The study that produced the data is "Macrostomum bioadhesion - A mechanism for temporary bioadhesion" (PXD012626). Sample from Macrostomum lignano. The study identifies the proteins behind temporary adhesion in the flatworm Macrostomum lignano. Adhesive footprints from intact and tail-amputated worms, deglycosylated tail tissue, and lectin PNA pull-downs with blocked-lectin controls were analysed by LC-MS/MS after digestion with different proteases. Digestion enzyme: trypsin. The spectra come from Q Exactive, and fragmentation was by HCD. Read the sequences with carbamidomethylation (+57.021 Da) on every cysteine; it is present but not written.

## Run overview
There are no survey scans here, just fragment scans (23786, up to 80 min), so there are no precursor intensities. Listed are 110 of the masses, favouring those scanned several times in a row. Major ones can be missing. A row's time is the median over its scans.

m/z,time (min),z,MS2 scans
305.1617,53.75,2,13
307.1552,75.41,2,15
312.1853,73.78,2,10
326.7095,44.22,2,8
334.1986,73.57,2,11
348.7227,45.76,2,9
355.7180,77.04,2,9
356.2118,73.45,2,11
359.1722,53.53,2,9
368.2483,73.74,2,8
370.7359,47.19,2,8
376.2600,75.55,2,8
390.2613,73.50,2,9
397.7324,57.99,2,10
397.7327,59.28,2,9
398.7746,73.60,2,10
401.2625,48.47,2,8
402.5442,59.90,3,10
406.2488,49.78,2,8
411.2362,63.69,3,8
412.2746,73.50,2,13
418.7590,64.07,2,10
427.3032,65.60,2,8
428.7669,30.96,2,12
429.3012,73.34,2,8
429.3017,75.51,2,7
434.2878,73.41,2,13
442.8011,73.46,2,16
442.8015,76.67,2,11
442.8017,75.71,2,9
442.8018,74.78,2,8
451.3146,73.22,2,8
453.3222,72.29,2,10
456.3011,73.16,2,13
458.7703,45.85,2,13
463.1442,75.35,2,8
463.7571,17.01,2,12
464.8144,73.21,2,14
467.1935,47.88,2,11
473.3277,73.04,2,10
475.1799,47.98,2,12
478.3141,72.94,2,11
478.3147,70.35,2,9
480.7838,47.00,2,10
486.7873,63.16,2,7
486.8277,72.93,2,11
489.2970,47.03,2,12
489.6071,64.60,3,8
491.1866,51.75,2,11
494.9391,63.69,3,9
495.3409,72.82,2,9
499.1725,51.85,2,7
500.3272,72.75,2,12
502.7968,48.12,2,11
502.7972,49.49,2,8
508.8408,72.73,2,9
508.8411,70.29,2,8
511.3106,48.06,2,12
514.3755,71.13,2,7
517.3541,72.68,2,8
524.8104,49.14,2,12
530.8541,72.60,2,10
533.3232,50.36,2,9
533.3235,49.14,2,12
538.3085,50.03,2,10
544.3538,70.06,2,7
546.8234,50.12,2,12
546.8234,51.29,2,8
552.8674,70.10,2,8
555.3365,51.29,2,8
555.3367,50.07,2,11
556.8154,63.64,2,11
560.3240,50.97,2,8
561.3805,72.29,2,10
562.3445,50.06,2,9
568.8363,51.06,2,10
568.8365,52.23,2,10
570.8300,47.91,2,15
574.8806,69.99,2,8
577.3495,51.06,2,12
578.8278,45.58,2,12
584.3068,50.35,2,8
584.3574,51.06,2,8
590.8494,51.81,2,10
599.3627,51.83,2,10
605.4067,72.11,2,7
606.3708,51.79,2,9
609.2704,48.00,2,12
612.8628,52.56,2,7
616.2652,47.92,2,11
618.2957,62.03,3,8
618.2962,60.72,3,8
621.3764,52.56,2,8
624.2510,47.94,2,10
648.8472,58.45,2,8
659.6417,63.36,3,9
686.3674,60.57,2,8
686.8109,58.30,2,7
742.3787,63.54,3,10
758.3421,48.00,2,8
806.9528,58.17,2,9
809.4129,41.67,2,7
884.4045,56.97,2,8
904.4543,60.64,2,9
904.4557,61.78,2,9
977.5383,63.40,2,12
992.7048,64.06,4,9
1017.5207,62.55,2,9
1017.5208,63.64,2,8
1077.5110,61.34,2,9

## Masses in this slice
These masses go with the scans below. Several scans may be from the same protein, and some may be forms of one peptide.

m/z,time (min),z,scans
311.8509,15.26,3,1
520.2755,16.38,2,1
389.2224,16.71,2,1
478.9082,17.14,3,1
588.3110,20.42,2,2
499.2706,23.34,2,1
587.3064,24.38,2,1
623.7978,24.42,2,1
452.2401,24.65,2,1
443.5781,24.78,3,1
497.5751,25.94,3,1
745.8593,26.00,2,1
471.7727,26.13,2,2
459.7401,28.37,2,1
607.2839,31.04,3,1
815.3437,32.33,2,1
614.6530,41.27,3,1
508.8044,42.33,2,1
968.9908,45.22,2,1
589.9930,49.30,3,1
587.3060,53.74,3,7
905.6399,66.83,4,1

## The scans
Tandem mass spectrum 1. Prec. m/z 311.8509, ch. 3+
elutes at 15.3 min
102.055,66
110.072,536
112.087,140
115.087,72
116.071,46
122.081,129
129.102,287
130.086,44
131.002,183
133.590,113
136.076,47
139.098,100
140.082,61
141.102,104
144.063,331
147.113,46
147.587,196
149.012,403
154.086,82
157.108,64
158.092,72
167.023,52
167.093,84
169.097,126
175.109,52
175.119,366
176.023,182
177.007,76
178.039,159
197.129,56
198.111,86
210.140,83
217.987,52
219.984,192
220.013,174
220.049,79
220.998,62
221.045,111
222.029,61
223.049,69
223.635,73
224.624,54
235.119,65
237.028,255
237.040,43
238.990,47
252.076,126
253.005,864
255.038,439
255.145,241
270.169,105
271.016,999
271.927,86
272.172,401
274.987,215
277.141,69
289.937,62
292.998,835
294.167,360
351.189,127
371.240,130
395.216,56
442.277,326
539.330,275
Interpreted peaks: H immonium 110.072, R-17 immonium 112.087, b2(2+) 147.587, y1-18 157.108, y1-17 158.092, y1 175.119, b3(2+) 198.111, y2-17 255.145, y5(2+) 270.169, y2 272.172, b2-17 277.141, b2 294.167, y3 371.240, b3 395.216, y4 442.277, y5 539.330
Proposed peptide: RHTPAVPR (confidence 0.99)
Source protein: LEM domain-containing protein (BOX15_Mlig006813g1, A0A267EUI1)

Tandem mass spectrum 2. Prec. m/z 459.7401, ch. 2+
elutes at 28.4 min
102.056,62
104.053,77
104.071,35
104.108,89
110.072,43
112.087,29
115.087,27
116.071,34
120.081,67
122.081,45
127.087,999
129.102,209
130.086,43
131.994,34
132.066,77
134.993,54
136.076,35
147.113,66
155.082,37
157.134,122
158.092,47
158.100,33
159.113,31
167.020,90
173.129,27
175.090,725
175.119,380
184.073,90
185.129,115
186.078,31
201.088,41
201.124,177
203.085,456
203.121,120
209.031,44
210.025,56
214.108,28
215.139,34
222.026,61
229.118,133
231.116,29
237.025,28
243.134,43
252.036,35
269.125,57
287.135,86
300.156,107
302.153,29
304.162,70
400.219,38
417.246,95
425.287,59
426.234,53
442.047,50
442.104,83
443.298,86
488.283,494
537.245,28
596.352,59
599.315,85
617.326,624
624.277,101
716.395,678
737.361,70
Interpreted peaks: E immonium 102.056, M immonium 104.053, R-17 immonium 112.087, internal AI-28 157.134, y1-17 158.092, a2 175.090, y1 175.119, internal AI 185.129, internal EA 201.088, internal VE-28 201.124, b2 203.085, internal MV-28 203.121, internal IE-28 215.139, internal VE 229.118, internal MV 231.116, internal IE 243.134, y2-17 287.135, internal VEA 300.156, b3 302.153, y2 304.162, y3-17 400.219, y3 417.246, y4 488.283, y5-18 599.315, y5 617.326, y6 716.395
Proposed peptide: AMVEAIER (confidence 0.99)
Source protein: Glutamine synthetase (A0A1I8IP23)

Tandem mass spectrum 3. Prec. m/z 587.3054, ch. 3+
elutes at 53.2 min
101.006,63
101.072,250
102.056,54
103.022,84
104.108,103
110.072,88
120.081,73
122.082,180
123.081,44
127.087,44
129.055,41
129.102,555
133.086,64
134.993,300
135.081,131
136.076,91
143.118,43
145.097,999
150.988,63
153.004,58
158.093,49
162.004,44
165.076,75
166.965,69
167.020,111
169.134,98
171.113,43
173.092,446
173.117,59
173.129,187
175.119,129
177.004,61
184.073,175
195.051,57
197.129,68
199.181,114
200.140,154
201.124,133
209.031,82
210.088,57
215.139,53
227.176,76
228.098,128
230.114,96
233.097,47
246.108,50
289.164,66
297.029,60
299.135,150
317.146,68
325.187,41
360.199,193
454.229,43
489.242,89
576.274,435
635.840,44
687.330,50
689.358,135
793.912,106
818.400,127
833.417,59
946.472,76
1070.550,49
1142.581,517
Interpreted peaks: none
Proposed peptide: no reliable match
A peptide near this m/z would explain some peaks: TAGSTAKPVQEISEAGGR, charge 3, m/z 586.97; its peaks: b2 173.092, y1 175.119, b3 230.114, y3 289.164, b4 317.146, y4 360.199, y5 489.242, y6 576.274, y7 689.358, y8 818.400, b11 1070.550, y11 1142.581

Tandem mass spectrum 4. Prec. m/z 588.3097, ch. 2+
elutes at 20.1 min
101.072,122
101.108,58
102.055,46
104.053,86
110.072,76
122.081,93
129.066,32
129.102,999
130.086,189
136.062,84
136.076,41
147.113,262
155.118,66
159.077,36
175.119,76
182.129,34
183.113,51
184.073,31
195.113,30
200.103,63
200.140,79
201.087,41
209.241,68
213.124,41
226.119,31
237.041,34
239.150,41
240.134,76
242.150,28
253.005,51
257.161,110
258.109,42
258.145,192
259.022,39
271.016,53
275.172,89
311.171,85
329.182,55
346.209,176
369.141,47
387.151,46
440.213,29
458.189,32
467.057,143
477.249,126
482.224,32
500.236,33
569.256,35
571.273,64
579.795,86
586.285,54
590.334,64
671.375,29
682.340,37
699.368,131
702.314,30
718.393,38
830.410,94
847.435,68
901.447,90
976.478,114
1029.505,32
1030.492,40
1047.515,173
Interpreted peaks: Q immonium 101.072, a1 101.108, E immonium 102.055, M immonium 104.053, y1-18 129.102, y1-17 130.086, y1 147.113, b2-18 182.129, b2-17 183.113, internal AQ 200.103, b2 200.140, internal AE 201.087, internal QL 242.150, y2-18 257.161, internal EQ 258.109, y2-17 258.145, y2 275.172, b3-18 311.171, b3 329.182, y3 346.209, internal EEQ-18 369.141, internal EEQ 387.151, b4-18 440.213, internal AEEQ 458.189, y4 477.249, internal EEQL 500.236, b5-17 569.256, p-17(2+) 579.795, b5 586.285, y5 590.334, a6 671.375, b6-17 682.340, b6 699.368, y6 718.393, b7 830.410, y7 847.435, b8 901.447, y8 976.478, b9 1029.505, y9-17 1030.492, y9 1047.515
Proposed peptide: KAEEQLMAQK (confidence 0.99)
Source protein: Aspartate aminotransferase (BOX15_Mlig003462g3, A0A267DMS9)

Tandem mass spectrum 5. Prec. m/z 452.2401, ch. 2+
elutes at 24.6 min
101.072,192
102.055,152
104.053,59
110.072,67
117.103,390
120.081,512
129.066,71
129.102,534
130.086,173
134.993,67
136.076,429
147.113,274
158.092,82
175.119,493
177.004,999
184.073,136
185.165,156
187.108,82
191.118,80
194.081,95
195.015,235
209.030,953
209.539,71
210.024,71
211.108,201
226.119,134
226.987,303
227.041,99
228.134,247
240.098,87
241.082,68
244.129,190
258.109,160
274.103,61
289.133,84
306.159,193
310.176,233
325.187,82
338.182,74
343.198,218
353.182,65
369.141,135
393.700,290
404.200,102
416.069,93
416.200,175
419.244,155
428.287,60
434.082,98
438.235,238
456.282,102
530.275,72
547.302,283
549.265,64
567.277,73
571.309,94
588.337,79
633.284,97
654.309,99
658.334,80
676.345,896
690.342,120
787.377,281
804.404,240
Interpreted peaks: Q immonium 101.072, E immonium 102.055, M immonium 104.053, y1-17 158.092, y1 175.119, b2-17 211.108, b2 228.134, y2-17 289.133, y2 306.159, y6-18(2+) 393.700, y3 419.244, y4-17 530.275, y4 547.302, y5-18 658.334, y5 676.345, y6-17 787.377, y6 804.404
Proposed peptide: VQEQLMR (confidence 0.99)
Source protein: Nucleoside phosphorylase domain-containing protein (BOX15_Mlig020606g3, A0A267F8A0)
Probable second peptide in the scan: KDVIDQSEGAYK, charge 3, m/z 451.56; its peaks: y1 147.113, b2 244.129, y2 310.176, b3 343.198, y4 438.235, b4 456.282, y5 567.277, b5 571.309, y6 654.309

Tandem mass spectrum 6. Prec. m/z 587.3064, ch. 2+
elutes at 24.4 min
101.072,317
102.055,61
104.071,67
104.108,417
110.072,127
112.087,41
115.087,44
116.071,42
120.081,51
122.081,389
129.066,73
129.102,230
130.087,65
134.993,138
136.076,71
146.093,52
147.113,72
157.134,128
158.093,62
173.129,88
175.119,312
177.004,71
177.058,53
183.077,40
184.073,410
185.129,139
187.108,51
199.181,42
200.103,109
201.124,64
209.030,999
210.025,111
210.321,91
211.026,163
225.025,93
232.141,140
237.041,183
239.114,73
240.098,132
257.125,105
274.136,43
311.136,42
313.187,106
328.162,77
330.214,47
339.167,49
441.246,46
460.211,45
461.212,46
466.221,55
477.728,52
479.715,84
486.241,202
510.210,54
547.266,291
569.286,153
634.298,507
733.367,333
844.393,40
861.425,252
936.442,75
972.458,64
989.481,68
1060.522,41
Interpreted peaks: Q immonium 101.072, R-17 immonium 112.087, a2 157.134, y1-17 158.093, y1 175.119, b2 185.129, y5(2+) 274.136, b3 313.187, internal AQQ 328.162, b4 441.246, y9-18(2+) 486.241, y5 547.266, y6 634.298, y7 733.367, y8-17 844.393, y8 861.425, y9-17 972.458, y9 989.481, y10 1060.522
Proposed peptide: IAQQVSPSGMR (confidence 0.99)
Source protein: Uncharacterized protein (BOX15_Mlig033710g1, A0A267GBR5)

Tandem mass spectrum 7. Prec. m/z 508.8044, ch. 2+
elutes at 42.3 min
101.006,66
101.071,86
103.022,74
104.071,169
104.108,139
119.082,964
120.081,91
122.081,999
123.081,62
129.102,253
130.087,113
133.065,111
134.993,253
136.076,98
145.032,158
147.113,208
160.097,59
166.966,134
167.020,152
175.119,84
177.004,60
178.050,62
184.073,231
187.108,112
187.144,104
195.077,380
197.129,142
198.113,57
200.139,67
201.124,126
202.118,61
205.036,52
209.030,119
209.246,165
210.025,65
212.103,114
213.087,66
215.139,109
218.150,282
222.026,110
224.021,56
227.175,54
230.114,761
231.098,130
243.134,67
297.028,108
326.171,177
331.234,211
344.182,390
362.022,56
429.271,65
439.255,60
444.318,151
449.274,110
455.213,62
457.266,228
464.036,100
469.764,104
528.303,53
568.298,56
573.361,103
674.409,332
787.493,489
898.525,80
Interpreted peaks: Q immonium 101.071, y1-18 129.102, y1-17 130.087, y1 147.113, y2-18 200.139, y2-17 201.124, a2 202.118, b2-18 212.103, b2-17 213.087, y2 218.150, b2 230.114, b3-17 326.171, y3 331.234, internal LTE 344.182, y4 444.318, y8-18(2+) 449.274, internal LTEL 457.266, y5 573.361, y6 674.409, y7 787.493, y8-17 898.525
Proposed peptide: TQLTELLAK (confidence 0.99)
Source protein: Aspartate aminotransferase (BOX15_Mlig003462g3, A0A267DMS9)

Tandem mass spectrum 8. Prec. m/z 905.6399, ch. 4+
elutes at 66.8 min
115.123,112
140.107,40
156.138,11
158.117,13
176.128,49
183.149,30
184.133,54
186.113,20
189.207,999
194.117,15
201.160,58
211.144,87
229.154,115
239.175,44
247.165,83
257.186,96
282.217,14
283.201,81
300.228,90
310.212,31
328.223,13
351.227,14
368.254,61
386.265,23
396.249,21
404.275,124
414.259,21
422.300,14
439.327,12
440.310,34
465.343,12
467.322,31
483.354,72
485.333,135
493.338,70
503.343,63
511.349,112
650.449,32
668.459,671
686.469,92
Interpreted peaks: none
Proposed peptide: no reliable match

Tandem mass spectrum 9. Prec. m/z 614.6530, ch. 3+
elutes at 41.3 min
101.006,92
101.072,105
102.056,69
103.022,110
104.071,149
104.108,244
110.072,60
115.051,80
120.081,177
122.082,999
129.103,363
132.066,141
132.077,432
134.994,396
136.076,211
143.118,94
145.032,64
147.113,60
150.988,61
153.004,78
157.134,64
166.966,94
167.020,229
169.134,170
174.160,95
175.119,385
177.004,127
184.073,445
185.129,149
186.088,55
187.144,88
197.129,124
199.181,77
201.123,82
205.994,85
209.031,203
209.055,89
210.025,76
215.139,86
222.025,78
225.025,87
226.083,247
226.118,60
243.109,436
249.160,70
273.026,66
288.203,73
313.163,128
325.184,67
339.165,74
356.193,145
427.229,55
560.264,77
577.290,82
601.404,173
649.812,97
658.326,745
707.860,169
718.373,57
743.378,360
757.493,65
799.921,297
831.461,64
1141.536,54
Interpreted peaks: Q immonium 101.072, E immonium 102.056, y1 175.119, b2-17 226.083, b2 243.109, b3-17 339.165, b3 356.193, b4 427.229, y9(2+) 560.264, y4 577.290, y11-17(2+) 649.812, y11(2+) 658.326, y12(2+) 707.860, y13(2+) 743.378, y14(2+) 799.921
Proposed peptide: NQIAVPVQGLEDMRDR picked at isotope +1 (confidence 0.90)
Source protein: Uncharacterized protein (BOX15_Mlig033710g1, A0A267GBR5)

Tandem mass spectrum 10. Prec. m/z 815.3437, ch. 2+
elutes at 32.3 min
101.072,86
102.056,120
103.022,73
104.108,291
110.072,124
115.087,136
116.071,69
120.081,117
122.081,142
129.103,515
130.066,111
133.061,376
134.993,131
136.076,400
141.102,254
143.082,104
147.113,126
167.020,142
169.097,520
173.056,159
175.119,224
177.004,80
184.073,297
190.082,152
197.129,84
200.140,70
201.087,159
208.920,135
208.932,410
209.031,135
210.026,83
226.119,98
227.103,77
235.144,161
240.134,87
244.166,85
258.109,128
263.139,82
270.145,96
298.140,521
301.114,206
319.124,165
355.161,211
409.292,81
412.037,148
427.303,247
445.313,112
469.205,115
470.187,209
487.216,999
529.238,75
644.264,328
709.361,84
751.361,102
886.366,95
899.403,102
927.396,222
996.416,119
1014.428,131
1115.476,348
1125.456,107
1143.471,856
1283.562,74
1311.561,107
Interpreted peaks: E immonium 102.056, a2 115.087, y1 133.061, b2 143.082, y2-17 173.056, y2 190.082, b3 258.109, internal EPA 298.140, y3-18 301.114, y3 319.124, internal PAEG 355.161, y5-18 469.205, y5-17 470.187, y5 487.216, b5 529.238, b6 644.264, a8 899.403, b8 927.396, b9-18 996.416, b9 1014.428, a10 1115.476, b10-18 1125.456, b10 1143.471, a12 1283.562, b12 1311.561
Proposed peptide: AADDRDPWSEPAEGN (confidence 0.99)
Source protein: Uncharacterized protein (BOX15_Mlig034073g3, A0A267EDF4)

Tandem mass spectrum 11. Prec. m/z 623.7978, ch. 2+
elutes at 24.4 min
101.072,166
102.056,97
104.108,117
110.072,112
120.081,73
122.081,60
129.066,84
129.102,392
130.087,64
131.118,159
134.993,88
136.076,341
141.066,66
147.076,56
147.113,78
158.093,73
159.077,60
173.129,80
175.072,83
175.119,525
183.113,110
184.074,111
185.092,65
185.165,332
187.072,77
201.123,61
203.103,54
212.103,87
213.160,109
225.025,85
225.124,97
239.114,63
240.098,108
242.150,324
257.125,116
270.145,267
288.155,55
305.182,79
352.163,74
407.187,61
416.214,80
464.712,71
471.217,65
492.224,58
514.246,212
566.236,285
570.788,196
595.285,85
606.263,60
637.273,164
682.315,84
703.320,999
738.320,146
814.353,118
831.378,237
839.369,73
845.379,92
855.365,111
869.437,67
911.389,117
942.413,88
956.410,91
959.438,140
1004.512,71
Interpreted peaks: Q immonium 101.072, a2 147.076, y1-17 158.093, b2 175.072, y1 175.119, b3-18 270.145, b3 288.155, y6(2+) 352.163, y7-18(2+) 407.187, b4 416.214, y8-18(2+) 471.217, y4 492.224, y5 606.263, y6 703.320, y7-17 814.353, y7 831.378, y8-17 942.413, y8 959.438
Proposed peptide: SSLQQPNAMDR (confidence 0.99)
Source protein: Antistasin-like domain-containing protein (BOX15_Mlig027611g1, A0A267FDS2)

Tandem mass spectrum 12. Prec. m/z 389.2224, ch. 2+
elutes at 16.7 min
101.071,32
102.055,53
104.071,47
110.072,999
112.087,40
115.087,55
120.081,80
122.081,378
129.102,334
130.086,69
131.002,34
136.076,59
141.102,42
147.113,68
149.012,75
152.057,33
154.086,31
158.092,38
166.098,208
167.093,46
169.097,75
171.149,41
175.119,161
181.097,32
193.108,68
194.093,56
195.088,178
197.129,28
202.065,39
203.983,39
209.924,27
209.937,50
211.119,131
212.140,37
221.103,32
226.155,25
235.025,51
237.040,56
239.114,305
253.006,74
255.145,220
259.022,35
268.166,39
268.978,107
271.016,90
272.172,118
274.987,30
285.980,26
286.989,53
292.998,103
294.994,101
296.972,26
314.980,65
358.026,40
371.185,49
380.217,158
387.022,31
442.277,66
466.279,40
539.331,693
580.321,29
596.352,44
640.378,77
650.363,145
Compared with scan 1, this peptide measures about 156.10 Da lighter. The peaks in common include that scan's y1, y2, y4 and y5. Moved by the same mass: scan 1's b3 to 239.114 (b2 here).
Interpreted peaks: H immonium 110.072, R-17 immonium 112.087, internal PA-28 141.102, y1-17 158.092, internal PA 169.097, y1 175.119, internal VP 197.129, a2 211.119, b2-18 221.103, b2 239.114, y2-17 255.145, internal PAV 268.166, y2 272.172, p-18(2+) 380.217, y4 442.277, y5 539.331, y6 640.378
Proposed peptide: HTPAVPR (confidence 0.98)
Source protein: LEM domain-containing protein (BOX15_Mlig006813g1, A0A267EUI1)

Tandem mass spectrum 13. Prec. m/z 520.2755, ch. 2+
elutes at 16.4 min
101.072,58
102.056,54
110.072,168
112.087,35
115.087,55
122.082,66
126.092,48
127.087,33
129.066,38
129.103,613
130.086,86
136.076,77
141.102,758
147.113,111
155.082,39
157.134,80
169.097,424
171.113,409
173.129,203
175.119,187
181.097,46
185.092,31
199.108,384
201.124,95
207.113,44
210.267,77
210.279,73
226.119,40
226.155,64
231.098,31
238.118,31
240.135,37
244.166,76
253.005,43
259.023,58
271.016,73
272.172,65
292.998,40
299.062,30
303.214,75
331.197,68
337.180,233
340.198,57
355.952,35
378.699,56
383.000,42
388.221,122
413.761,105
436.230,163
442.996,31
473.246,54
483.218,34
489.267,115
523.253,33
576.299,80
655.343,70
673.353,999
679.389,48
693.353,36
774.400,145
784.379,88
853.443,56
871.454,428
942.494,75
Interpreted peaks: internal GP-28 127.087, y1-18 129.103, y1-17 130.086, a2 141.102, y1 147.113, internal GP 155.082, b2 169.097, internal PT-28 171.113, internal PT-18 181.097, internal PS 185.092, internal PT 199.108, y3 331.197, y7(2+) 337.180, y8-18(2+) 378.699, y4 388.221, y9(2+) 436.230, y5 489.267, y6 576.299, y7-18 655.343, y7 673.353, y8 774.400, y9-18 853.443, y9 871.454, y10 942.494
Proposed peptide: PAPTPSTGPSK (confidence 0.98)
Source protein: WH2 domain-containing protein (A0A1I8IKH5)

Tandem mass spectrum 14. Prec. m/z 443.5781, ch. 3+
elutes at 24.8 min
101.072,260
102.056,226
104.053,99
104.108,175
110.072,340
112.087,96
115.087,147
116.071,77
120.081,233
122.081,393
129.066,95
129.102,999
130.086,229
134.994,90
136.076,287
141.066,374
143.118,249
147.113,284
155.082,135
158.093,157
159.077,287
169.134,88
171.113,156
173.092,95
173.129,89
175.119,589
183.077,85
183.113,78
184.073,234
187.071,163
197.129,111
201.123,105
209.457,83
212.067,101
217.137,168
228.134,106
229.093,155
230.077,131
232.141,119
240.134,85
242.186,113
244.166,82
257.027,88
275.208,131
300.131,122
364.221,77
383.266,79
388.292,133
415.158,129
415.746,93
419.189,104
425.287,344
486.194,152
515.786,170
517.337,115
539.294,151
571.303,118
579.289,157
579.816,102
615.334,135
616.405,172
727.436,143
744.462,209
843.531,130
Interpreted peaks: Q immonium 101.072, E immonium 102.056, y1-18 129.102, y1-17 130.086, y1 147.113, a2 159.077, b2 187.071, y2 275.208, internal NNA 300.131, y6-17(2+) 364.221, y3 388.292, b4 415.158, b5 486.194, y4 517.337, y5 616.405, y6-17 727.436, y6 744.462, y7 843.531
Proposed peptide: ADNNAVQVELKK (confidence 0.99)
Source protein: Glutamyl-tRNA synthetase (A0A1I8GLS9)

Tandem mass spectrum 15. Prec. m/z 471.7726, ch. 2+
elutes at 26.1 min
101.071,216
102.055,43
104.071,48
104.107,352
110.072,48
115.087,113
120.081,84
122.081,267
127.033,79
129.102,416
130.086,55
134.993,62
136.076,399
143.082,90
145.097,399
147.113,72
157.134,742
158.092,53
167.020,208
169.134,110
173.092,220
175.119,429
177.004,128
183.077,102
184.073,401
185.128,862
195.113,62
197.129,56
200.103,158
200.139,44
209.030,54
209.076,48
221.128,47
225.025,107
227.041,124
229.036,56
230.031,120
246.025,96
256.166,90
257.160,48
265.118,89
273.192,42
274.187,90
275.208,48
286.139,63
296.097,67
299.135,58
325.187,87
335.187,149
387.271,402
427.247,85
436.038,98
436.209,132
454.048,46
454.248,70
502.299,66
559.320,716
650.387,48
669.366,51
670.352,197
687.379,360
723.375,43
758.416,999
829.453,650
Interpreted peaks: Q immonium 101.071, internal AA-28 115.087, internal AA 143.082, a2 157.134, y1-17 158.092, y1 175.119, b2 185.128, internal AQ 200.103, b3 256.166, y2-17 257.160, y2 274.187, internal GDL 286.139, y6-18(2+) 335.187, y3 387.271, y4 502.299, y5 559.320, y6-17 670.352, y6 687.379, y7 758.416, y8 829.453
Proposed peptide: IAAQGDLVR (confidence 0.99)
Source protein: Glutamyl-tRNA synthetase (A0A1I8GLS9)

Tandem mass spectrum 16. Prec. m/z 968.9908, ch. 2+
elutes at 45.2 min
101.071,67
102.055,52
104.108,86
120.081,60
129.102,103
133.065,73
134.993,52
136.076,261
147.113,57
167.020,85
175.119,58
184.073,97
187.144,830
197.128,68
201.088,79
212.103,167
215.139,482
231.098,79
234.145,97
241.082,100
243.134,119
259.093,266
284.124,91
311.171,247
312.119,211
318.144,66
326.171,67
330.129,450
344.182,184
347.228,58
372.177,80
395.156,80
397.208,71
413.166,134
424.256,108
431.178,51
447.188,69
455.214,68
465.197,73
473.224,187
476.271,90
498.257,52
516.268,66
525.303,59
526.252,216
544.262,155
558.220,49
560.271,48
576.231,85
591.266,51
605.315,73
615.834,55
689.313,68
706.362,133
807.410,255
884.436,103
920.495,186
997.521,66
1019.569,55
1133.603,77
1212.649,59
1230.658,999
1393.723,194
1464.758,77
Interpreted peaks: E immonium 102.055, y1-18 129.102, Y immonium 136.076, y1 147.113, a2 187.144, b2-18 197.128, internal EA 201.088, internal PN 212.103, b2 215.139, internal TE 231.098, y2 234.145, internal EE-18 241.082, internal IE 243.134, internal EE 259.093, internal PNV 311.171, internal EEA-18 312.119, b3-18 326.171, internal EEA 330.129, b3 344.182, y3 347.228, internal IEE 372.177, internal PNVL 424.256, b4-18 455.214, b4 473.224, y4 476.271, a5 516.268, internal PNVLT 525.303, b5-18 526.252, b5 544.262, y5 605.315, y11(2+) 615.834, b6-18 689.313, y6 706.362, y7 807.410, y8 920.495, y9 1019.569, y10 1133.603, y11-18 1212.649, y11 1230.658, y12 1393.723, y13 1464.758
Proposed peptide: TIEEAYPNVLTTEELSK (confidence 0.99)
Source protein: Nucleoside phosphorylase domain-containing protein (BOX15_Mlig020606g3, A0A267F8A0)

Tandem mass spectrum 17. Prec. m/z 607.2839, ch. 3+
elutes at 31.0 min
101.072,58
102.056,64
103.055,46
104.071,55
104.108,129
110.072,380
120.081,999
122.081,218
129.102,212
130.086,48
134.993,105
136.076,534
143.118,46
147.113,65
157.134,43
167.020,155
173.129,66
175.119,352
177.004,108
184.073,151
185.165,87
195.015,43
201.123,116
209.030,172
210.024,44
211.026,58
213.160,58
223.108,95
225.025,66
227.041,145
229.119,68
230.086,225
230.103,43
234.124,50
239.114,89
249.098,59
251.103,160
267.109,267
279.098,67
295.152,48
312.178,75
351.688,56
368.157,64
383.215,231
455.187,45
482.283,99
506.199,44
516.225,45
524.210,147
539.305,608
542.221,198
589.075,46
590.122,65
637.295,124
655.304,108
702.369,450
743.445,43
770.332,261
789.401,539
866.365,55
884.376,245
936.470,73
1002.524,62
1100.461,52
Interpreted peaks: E immonium 102.056, H immonium 110.072, F immonium 120.081, Y immonium 136.076, internal SI-28 173.129, y1 175.119, internal SI 201.123, internal SY-28 223.108, internal ID 229.119, a2 239.114, b2-18 249.098, internal SY 251.103, b2 267.109, y2-17 295.152, y2 312.178, y6(2+) 351.688, b3 368.157, y3 383.215, b4 455.187, y4 482.283, b9(2+) 516.225, b5-18 524.210, y5 539.305, b5 542.221, b6-18 637.295, b6 655.304, y6 702.369, b7 770.332, y7 789.401, b8-18 866.365, b8 884.376, y8 936.470, b10-18 1100.461
Proposed peptide: HETSSIDNFSYGVAHR (confidence 0.99)
Source protein: Glutamine synthetase (A0A1I8IP23)

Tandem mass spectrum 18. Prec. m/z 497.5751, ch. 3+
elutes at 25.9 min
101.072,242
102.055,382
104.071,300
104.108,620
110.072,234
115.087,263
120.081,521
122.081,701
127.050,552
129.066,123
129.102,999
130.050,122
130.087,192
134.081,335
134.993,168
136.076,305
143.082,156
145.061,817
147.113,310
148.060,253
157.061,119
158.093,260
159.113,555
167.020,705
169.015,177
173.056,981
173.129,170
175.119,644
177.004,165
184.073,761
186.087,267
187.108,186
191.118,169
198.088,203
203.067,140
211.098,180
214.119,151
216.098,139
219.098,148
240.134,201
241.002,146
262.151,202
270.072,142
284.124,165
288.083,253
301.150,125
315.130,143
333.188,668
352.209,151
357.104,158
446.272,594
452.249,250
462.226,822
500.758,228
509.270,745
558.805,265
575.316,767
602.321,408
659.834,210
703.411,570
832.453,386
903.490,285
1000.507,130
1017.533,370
Interpreted peaks: E immonium 102.055, a2 145.061, y1-17 158.093, internal SV-28 159.113, b2 173.056, y1 175.119, internal NA 186.087, internal SV 187.108, internal DS 203.067, internal VN 214.119, y2 262.151, b3-18 270.072, b3 288.083, internal SVN 301.150, internal NAE 315.130, y3 333.188, y6(2+) 352.209, b4-18 357.104, y4 446.272, y8(2+) 452.249, y9-17(2+) 500.758, y9(2+) 509.270, y10(2+) 558.805, y5 575.316, y11(2+) 602.321, y12(2+) 659.834, y6 703.411, y7 832.453, y8 903.490, y9-17 1000.507, y9 1017.533
Proposed peptide: DGDSVNAEKEIASR (confidence 0.99)
Source protein: Uncharacterized protein (BOX15_Mlig033710g1, A0A267GBR5)

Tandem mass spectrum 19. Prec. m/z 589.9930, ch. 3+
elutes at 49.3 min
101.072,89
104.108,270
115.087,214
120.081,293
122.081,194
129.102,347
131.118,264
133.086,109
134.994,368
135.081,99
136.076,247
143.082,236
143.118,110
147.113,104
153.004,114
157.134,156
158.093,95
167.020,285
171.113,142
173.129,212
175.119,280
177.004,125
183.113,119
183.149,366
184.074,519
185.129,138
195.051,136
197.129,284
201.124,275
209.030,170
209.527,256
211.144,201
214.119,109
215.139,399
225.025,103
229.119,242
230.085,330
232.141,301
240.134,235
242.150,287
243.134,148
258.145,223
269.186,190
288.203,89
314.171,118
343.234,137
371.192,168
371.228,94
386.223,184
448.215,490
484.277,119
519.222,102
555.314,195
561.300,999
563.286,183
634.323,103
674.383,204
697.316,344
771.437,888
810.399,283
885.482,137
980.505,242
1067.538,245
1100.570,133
Interpreted peaks: a2 115.087, b2 143.082, y1-17 158.093, y1 175.119, y2 232.141, b3 242.150, internal ELA 314.171, b4 371.192, y7(2+) 386.223, y4 448.215, b5 484.277, b6 555.314, y5 561.300, y6 674.383, y7 771.437, y8 885.482, b11-17 980.505, y11 1100.570
Proposed peptide: AAVELALGSANPILSEGR (confidence 0.99)
Source protein: Aspartate aminotransferase (BOX15_Mlig003462g3, A0A267DMS9)
Probable second peptide in the scan: ISGLIYEETR, charge 2, m/z 590.81; its peaks: b2 201.124, b3 258.145, b4 371.228, y5 697.316, y6 810.399, y9 1067.538

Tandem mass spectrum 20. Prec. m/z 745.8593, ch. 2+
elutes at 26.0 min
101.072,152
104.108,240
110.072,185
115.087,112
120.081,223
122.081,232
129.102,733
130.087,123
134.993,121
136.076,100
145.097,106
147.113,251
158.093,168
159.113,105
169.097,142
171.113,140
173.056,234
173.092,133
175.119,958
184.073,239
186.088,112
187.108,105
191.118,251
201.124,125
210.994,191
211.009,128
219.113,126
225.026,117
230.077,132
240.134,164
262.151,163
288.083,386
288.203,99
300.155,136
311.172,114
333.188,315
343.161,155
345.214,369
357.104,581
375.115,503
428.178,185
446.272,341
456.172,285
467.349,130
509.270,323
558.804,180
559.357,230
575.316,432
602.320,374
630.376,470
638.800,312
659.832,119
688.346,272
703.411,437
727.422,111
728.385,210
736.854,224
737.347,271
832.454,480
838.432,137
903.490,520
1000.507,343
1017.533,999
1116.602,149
Same neutral mass as scan 18, in a different charge state and at about the same time. The peaks in common include scan 18's y6, y7, y8, y9, y9(2+), y10(2+), y11(2+) and y12(2+).
Interpreted peaks: y1-17 158.093, internal SV-28 159.113, internal SV-18 169.097, b2 173.056, y1 175.119, internal NA 186.088, internal SV 187.108, y2 262.151, b3 288.083, y3 333.188, b4-18 357.104, b4 375.115, y4 446.272, b5-18 456.172, y9(2+) 509.270, y10(2+) 558.804, y5 575.316, y11(2+) 602.320, y12(2+) 659.832, y13(2+) 688.346, y6 703.411, p-18(2+) 736.854, p-17(2+) 737.347, y7 832.454, y8 903.490, y9-17 1000.507, y9 1017.533, y10 1116.602
Proposed peptide: DGDSVNAEKEIASR (confidence 0.99)
Source protein: Uncharacterized protein (BOX15_Mlig033710g1, A0A267GBR5)

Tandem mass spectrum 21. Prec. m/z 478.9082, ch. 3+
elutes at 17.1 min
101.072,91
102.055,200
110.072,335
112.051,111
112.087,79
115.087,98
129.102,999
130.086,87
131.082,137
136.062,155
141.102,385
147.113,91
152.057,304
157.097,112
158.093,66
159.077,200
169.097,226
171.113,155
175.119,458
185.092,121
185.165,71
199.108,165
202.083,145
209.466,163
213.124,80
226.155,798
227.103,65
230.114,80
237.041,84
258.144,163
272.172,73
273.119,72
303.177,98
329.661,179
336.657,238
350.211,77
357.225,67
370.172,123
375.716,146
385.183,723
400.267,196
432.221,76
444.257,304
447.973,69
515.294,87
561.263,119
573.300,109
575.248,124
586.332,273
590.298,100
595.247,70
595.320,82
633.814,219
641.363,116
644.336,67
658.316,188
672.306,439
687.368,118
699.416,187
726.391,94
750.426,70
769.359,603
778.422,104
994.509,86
Interpreted peaks: R-17 immonium 112.087, a2 141.102, y1-17 158.093, b2 169.097, y1 175.119, internal SGG 202.083, y2-17 273.119, y7(2+) 336.657, b5 370.172, y8(2+) 385.183, y6 575.248, y13(2+) 590.298, y14(2+) 633.814, y7 672.306, y8 769.359, y10 994.509
Proposed peptide: APSGGAPKPPGGGNDR (confidence 0.99)
Source protein: WH2 domain-containing protein (A0A1I8IKH5)

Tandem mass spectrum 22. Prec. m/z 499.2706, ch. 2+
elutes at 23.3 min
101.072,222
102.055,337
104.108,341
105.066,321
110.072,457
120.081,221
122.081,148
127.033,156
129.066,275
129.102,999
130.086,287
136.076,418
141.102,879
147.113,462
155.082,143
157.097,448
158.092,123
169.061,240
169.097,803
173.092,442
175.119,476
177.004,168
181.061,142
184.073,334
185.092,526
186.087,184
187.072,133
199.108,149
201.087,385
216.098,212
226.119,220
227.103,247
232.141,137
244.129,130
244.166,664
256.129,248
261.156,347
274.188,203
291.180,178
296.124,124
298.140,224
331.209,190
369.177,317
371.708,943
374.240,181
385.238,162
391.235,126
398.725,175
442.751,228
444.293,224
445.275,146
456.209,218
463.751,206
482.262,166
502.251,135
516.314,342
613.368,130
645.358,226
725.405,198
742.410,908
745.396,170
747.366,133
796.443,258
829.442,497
Interpreted peaks: E immonium 102.055, y1-18 129.102, y1-17 130.086, a2 141.102, y1 147.113, b2 169.097, y2-17 244.129, b3 256.129, y2 261.156, internal PEA 298.140, internal PEAA 369.177, y7(2+) 371.708, y3 374.240, y4 445.275, y9(2+) 463.751, internal PEAAI 482.262, y5 516.314, y6 645.358, y7 742.410, y8 829.442
Proposed peptide: APSPEAAINK (confidence 0.99)
Source protein: WH2 domain-containing protein (A0A1I8IKH5)

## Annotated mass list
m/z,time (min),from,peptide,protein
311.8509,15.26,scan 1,RHTPAVPR,LEM domain-containing protein (A0A267EUI1)
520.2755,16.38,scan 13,PAPTPSTGPSK,WH2 domain-containing protein (A0A1I8IKH5)
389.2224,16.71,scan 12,HTPAVPR,LEM domain-containing protein (A0A267EUI1)
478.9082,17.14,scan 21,APSGGAPKPPGGGNDR,WH2 domain-containing protein (A0A1I8IKH5)
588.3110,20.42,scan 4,KAEEQLMAQK,Aspartate aminotransferase (A0A267DMS9)
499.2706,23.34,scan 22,APSPEAAINK,WH2 domain-containing protein (A0A1I8IKH5)
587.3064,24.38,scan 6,IAQQVSPSGMR,Uncharacterized protein (A0A267GBR5)
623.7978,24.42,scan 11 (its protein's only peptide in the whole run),SSLQQPNAMDR,Antistasin-like domain-containing protein (A0A267FDS2) (rests on one peptide)
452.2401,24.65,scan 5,VQEQLMR,Nucleoside phosphorylase domain-containing protein (A0A267F8A0)
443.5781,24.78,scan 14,ADNNAVQVELKK,Glutamyl-tRNA synthetase (A0A1I8GLS9)
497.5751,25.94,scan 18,DGDSVNAEKEIASR,Uncharacterized protein (A0A267GBR5)
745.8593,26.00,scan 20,DGDSVNAEKEIASR,Uncharacterized protein (A0A267GBR5)
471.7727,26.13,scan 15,IAAQGDLVR,Glutamyl-tRNA synthetase (A0A1I8GLS9)
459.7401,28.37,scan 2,AMVEAIER,Glutamine synthetase (A0A1I8IP23)
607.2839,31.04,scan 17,HETSSIDNFSYGVAHR,Glutamine synthetase (A0A1I8IP23)
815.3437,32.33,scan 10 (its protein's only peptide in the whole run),AADDRDPWSEPAEGN,Uncharacterized protein (A0A267EDF4) (rests on one peptide)
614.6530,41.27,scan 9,NQIAVPVQGLEDMRDR picked at isotope +1,Uncharacterized protein (A0A267GBR5)
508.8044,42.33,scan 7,TQLTELLAK,Aspartate aminotransferase (A0A267DMS9)
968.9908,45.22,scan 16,TIEEAYPNVLTTEELSK,Nucleoside phosphorylase domain-containing protein (A0A267F8A0)
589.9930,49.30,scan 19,AAVELALGSANPILSEGR,Aspartate aminotransferase (A0A267DMS9)
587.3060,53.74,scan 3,unlabelled,-
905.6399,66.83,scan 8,unlabelled,-

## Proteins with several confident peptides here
- Scans 1 and 12: 2 peptides of LEM domain-containing protein (BOX15_Mlig006813g1, A0A267EUI1). These scans cover residues 131-138 of its 700 residues.
- Scans 2 and 17: 2 peptides of Glutamine synthetase (A0A1I8IP23). These scans cover residues 269-276 and 304-319 of its 1103 residues.
- Scans 4, 7 and 19: 3 peptides of Aspartate aminotransferase (BOX15_Mlig003462g3, A0A267DMS9). These scans cover residues 78-87, 104-121 and 351-359 of its 425 residues.
- Scans 5 and 16: 2 peptides of Nucleoside phosphorylase domain-containing protein (BOX15_Mlig020606g3, A0A267F8A0). These scans cover residues 180-203 of its 581 residues.
- Scans 6, 9, 18 and 20: 3 peptides of Uncharacterized protein (BOX15_Mlig033710g1, A0A267GBR5). These scans cover residues 10-23 and 125-151 of its 247 residues.
- Scans 13, 21 and 22: 3 peptides of WH2 domain-containing protein (A0A1I8IKH5). These scans cover residues 28-43, 317-326 and 353-363 of its 700 residues.
- Scans 14 and 15: 2 peptides of Glutamyl-tRNA synthetase (A0A1I8GLS9). These scans cover residues 749-760 and 812-820 of its 1507 residues.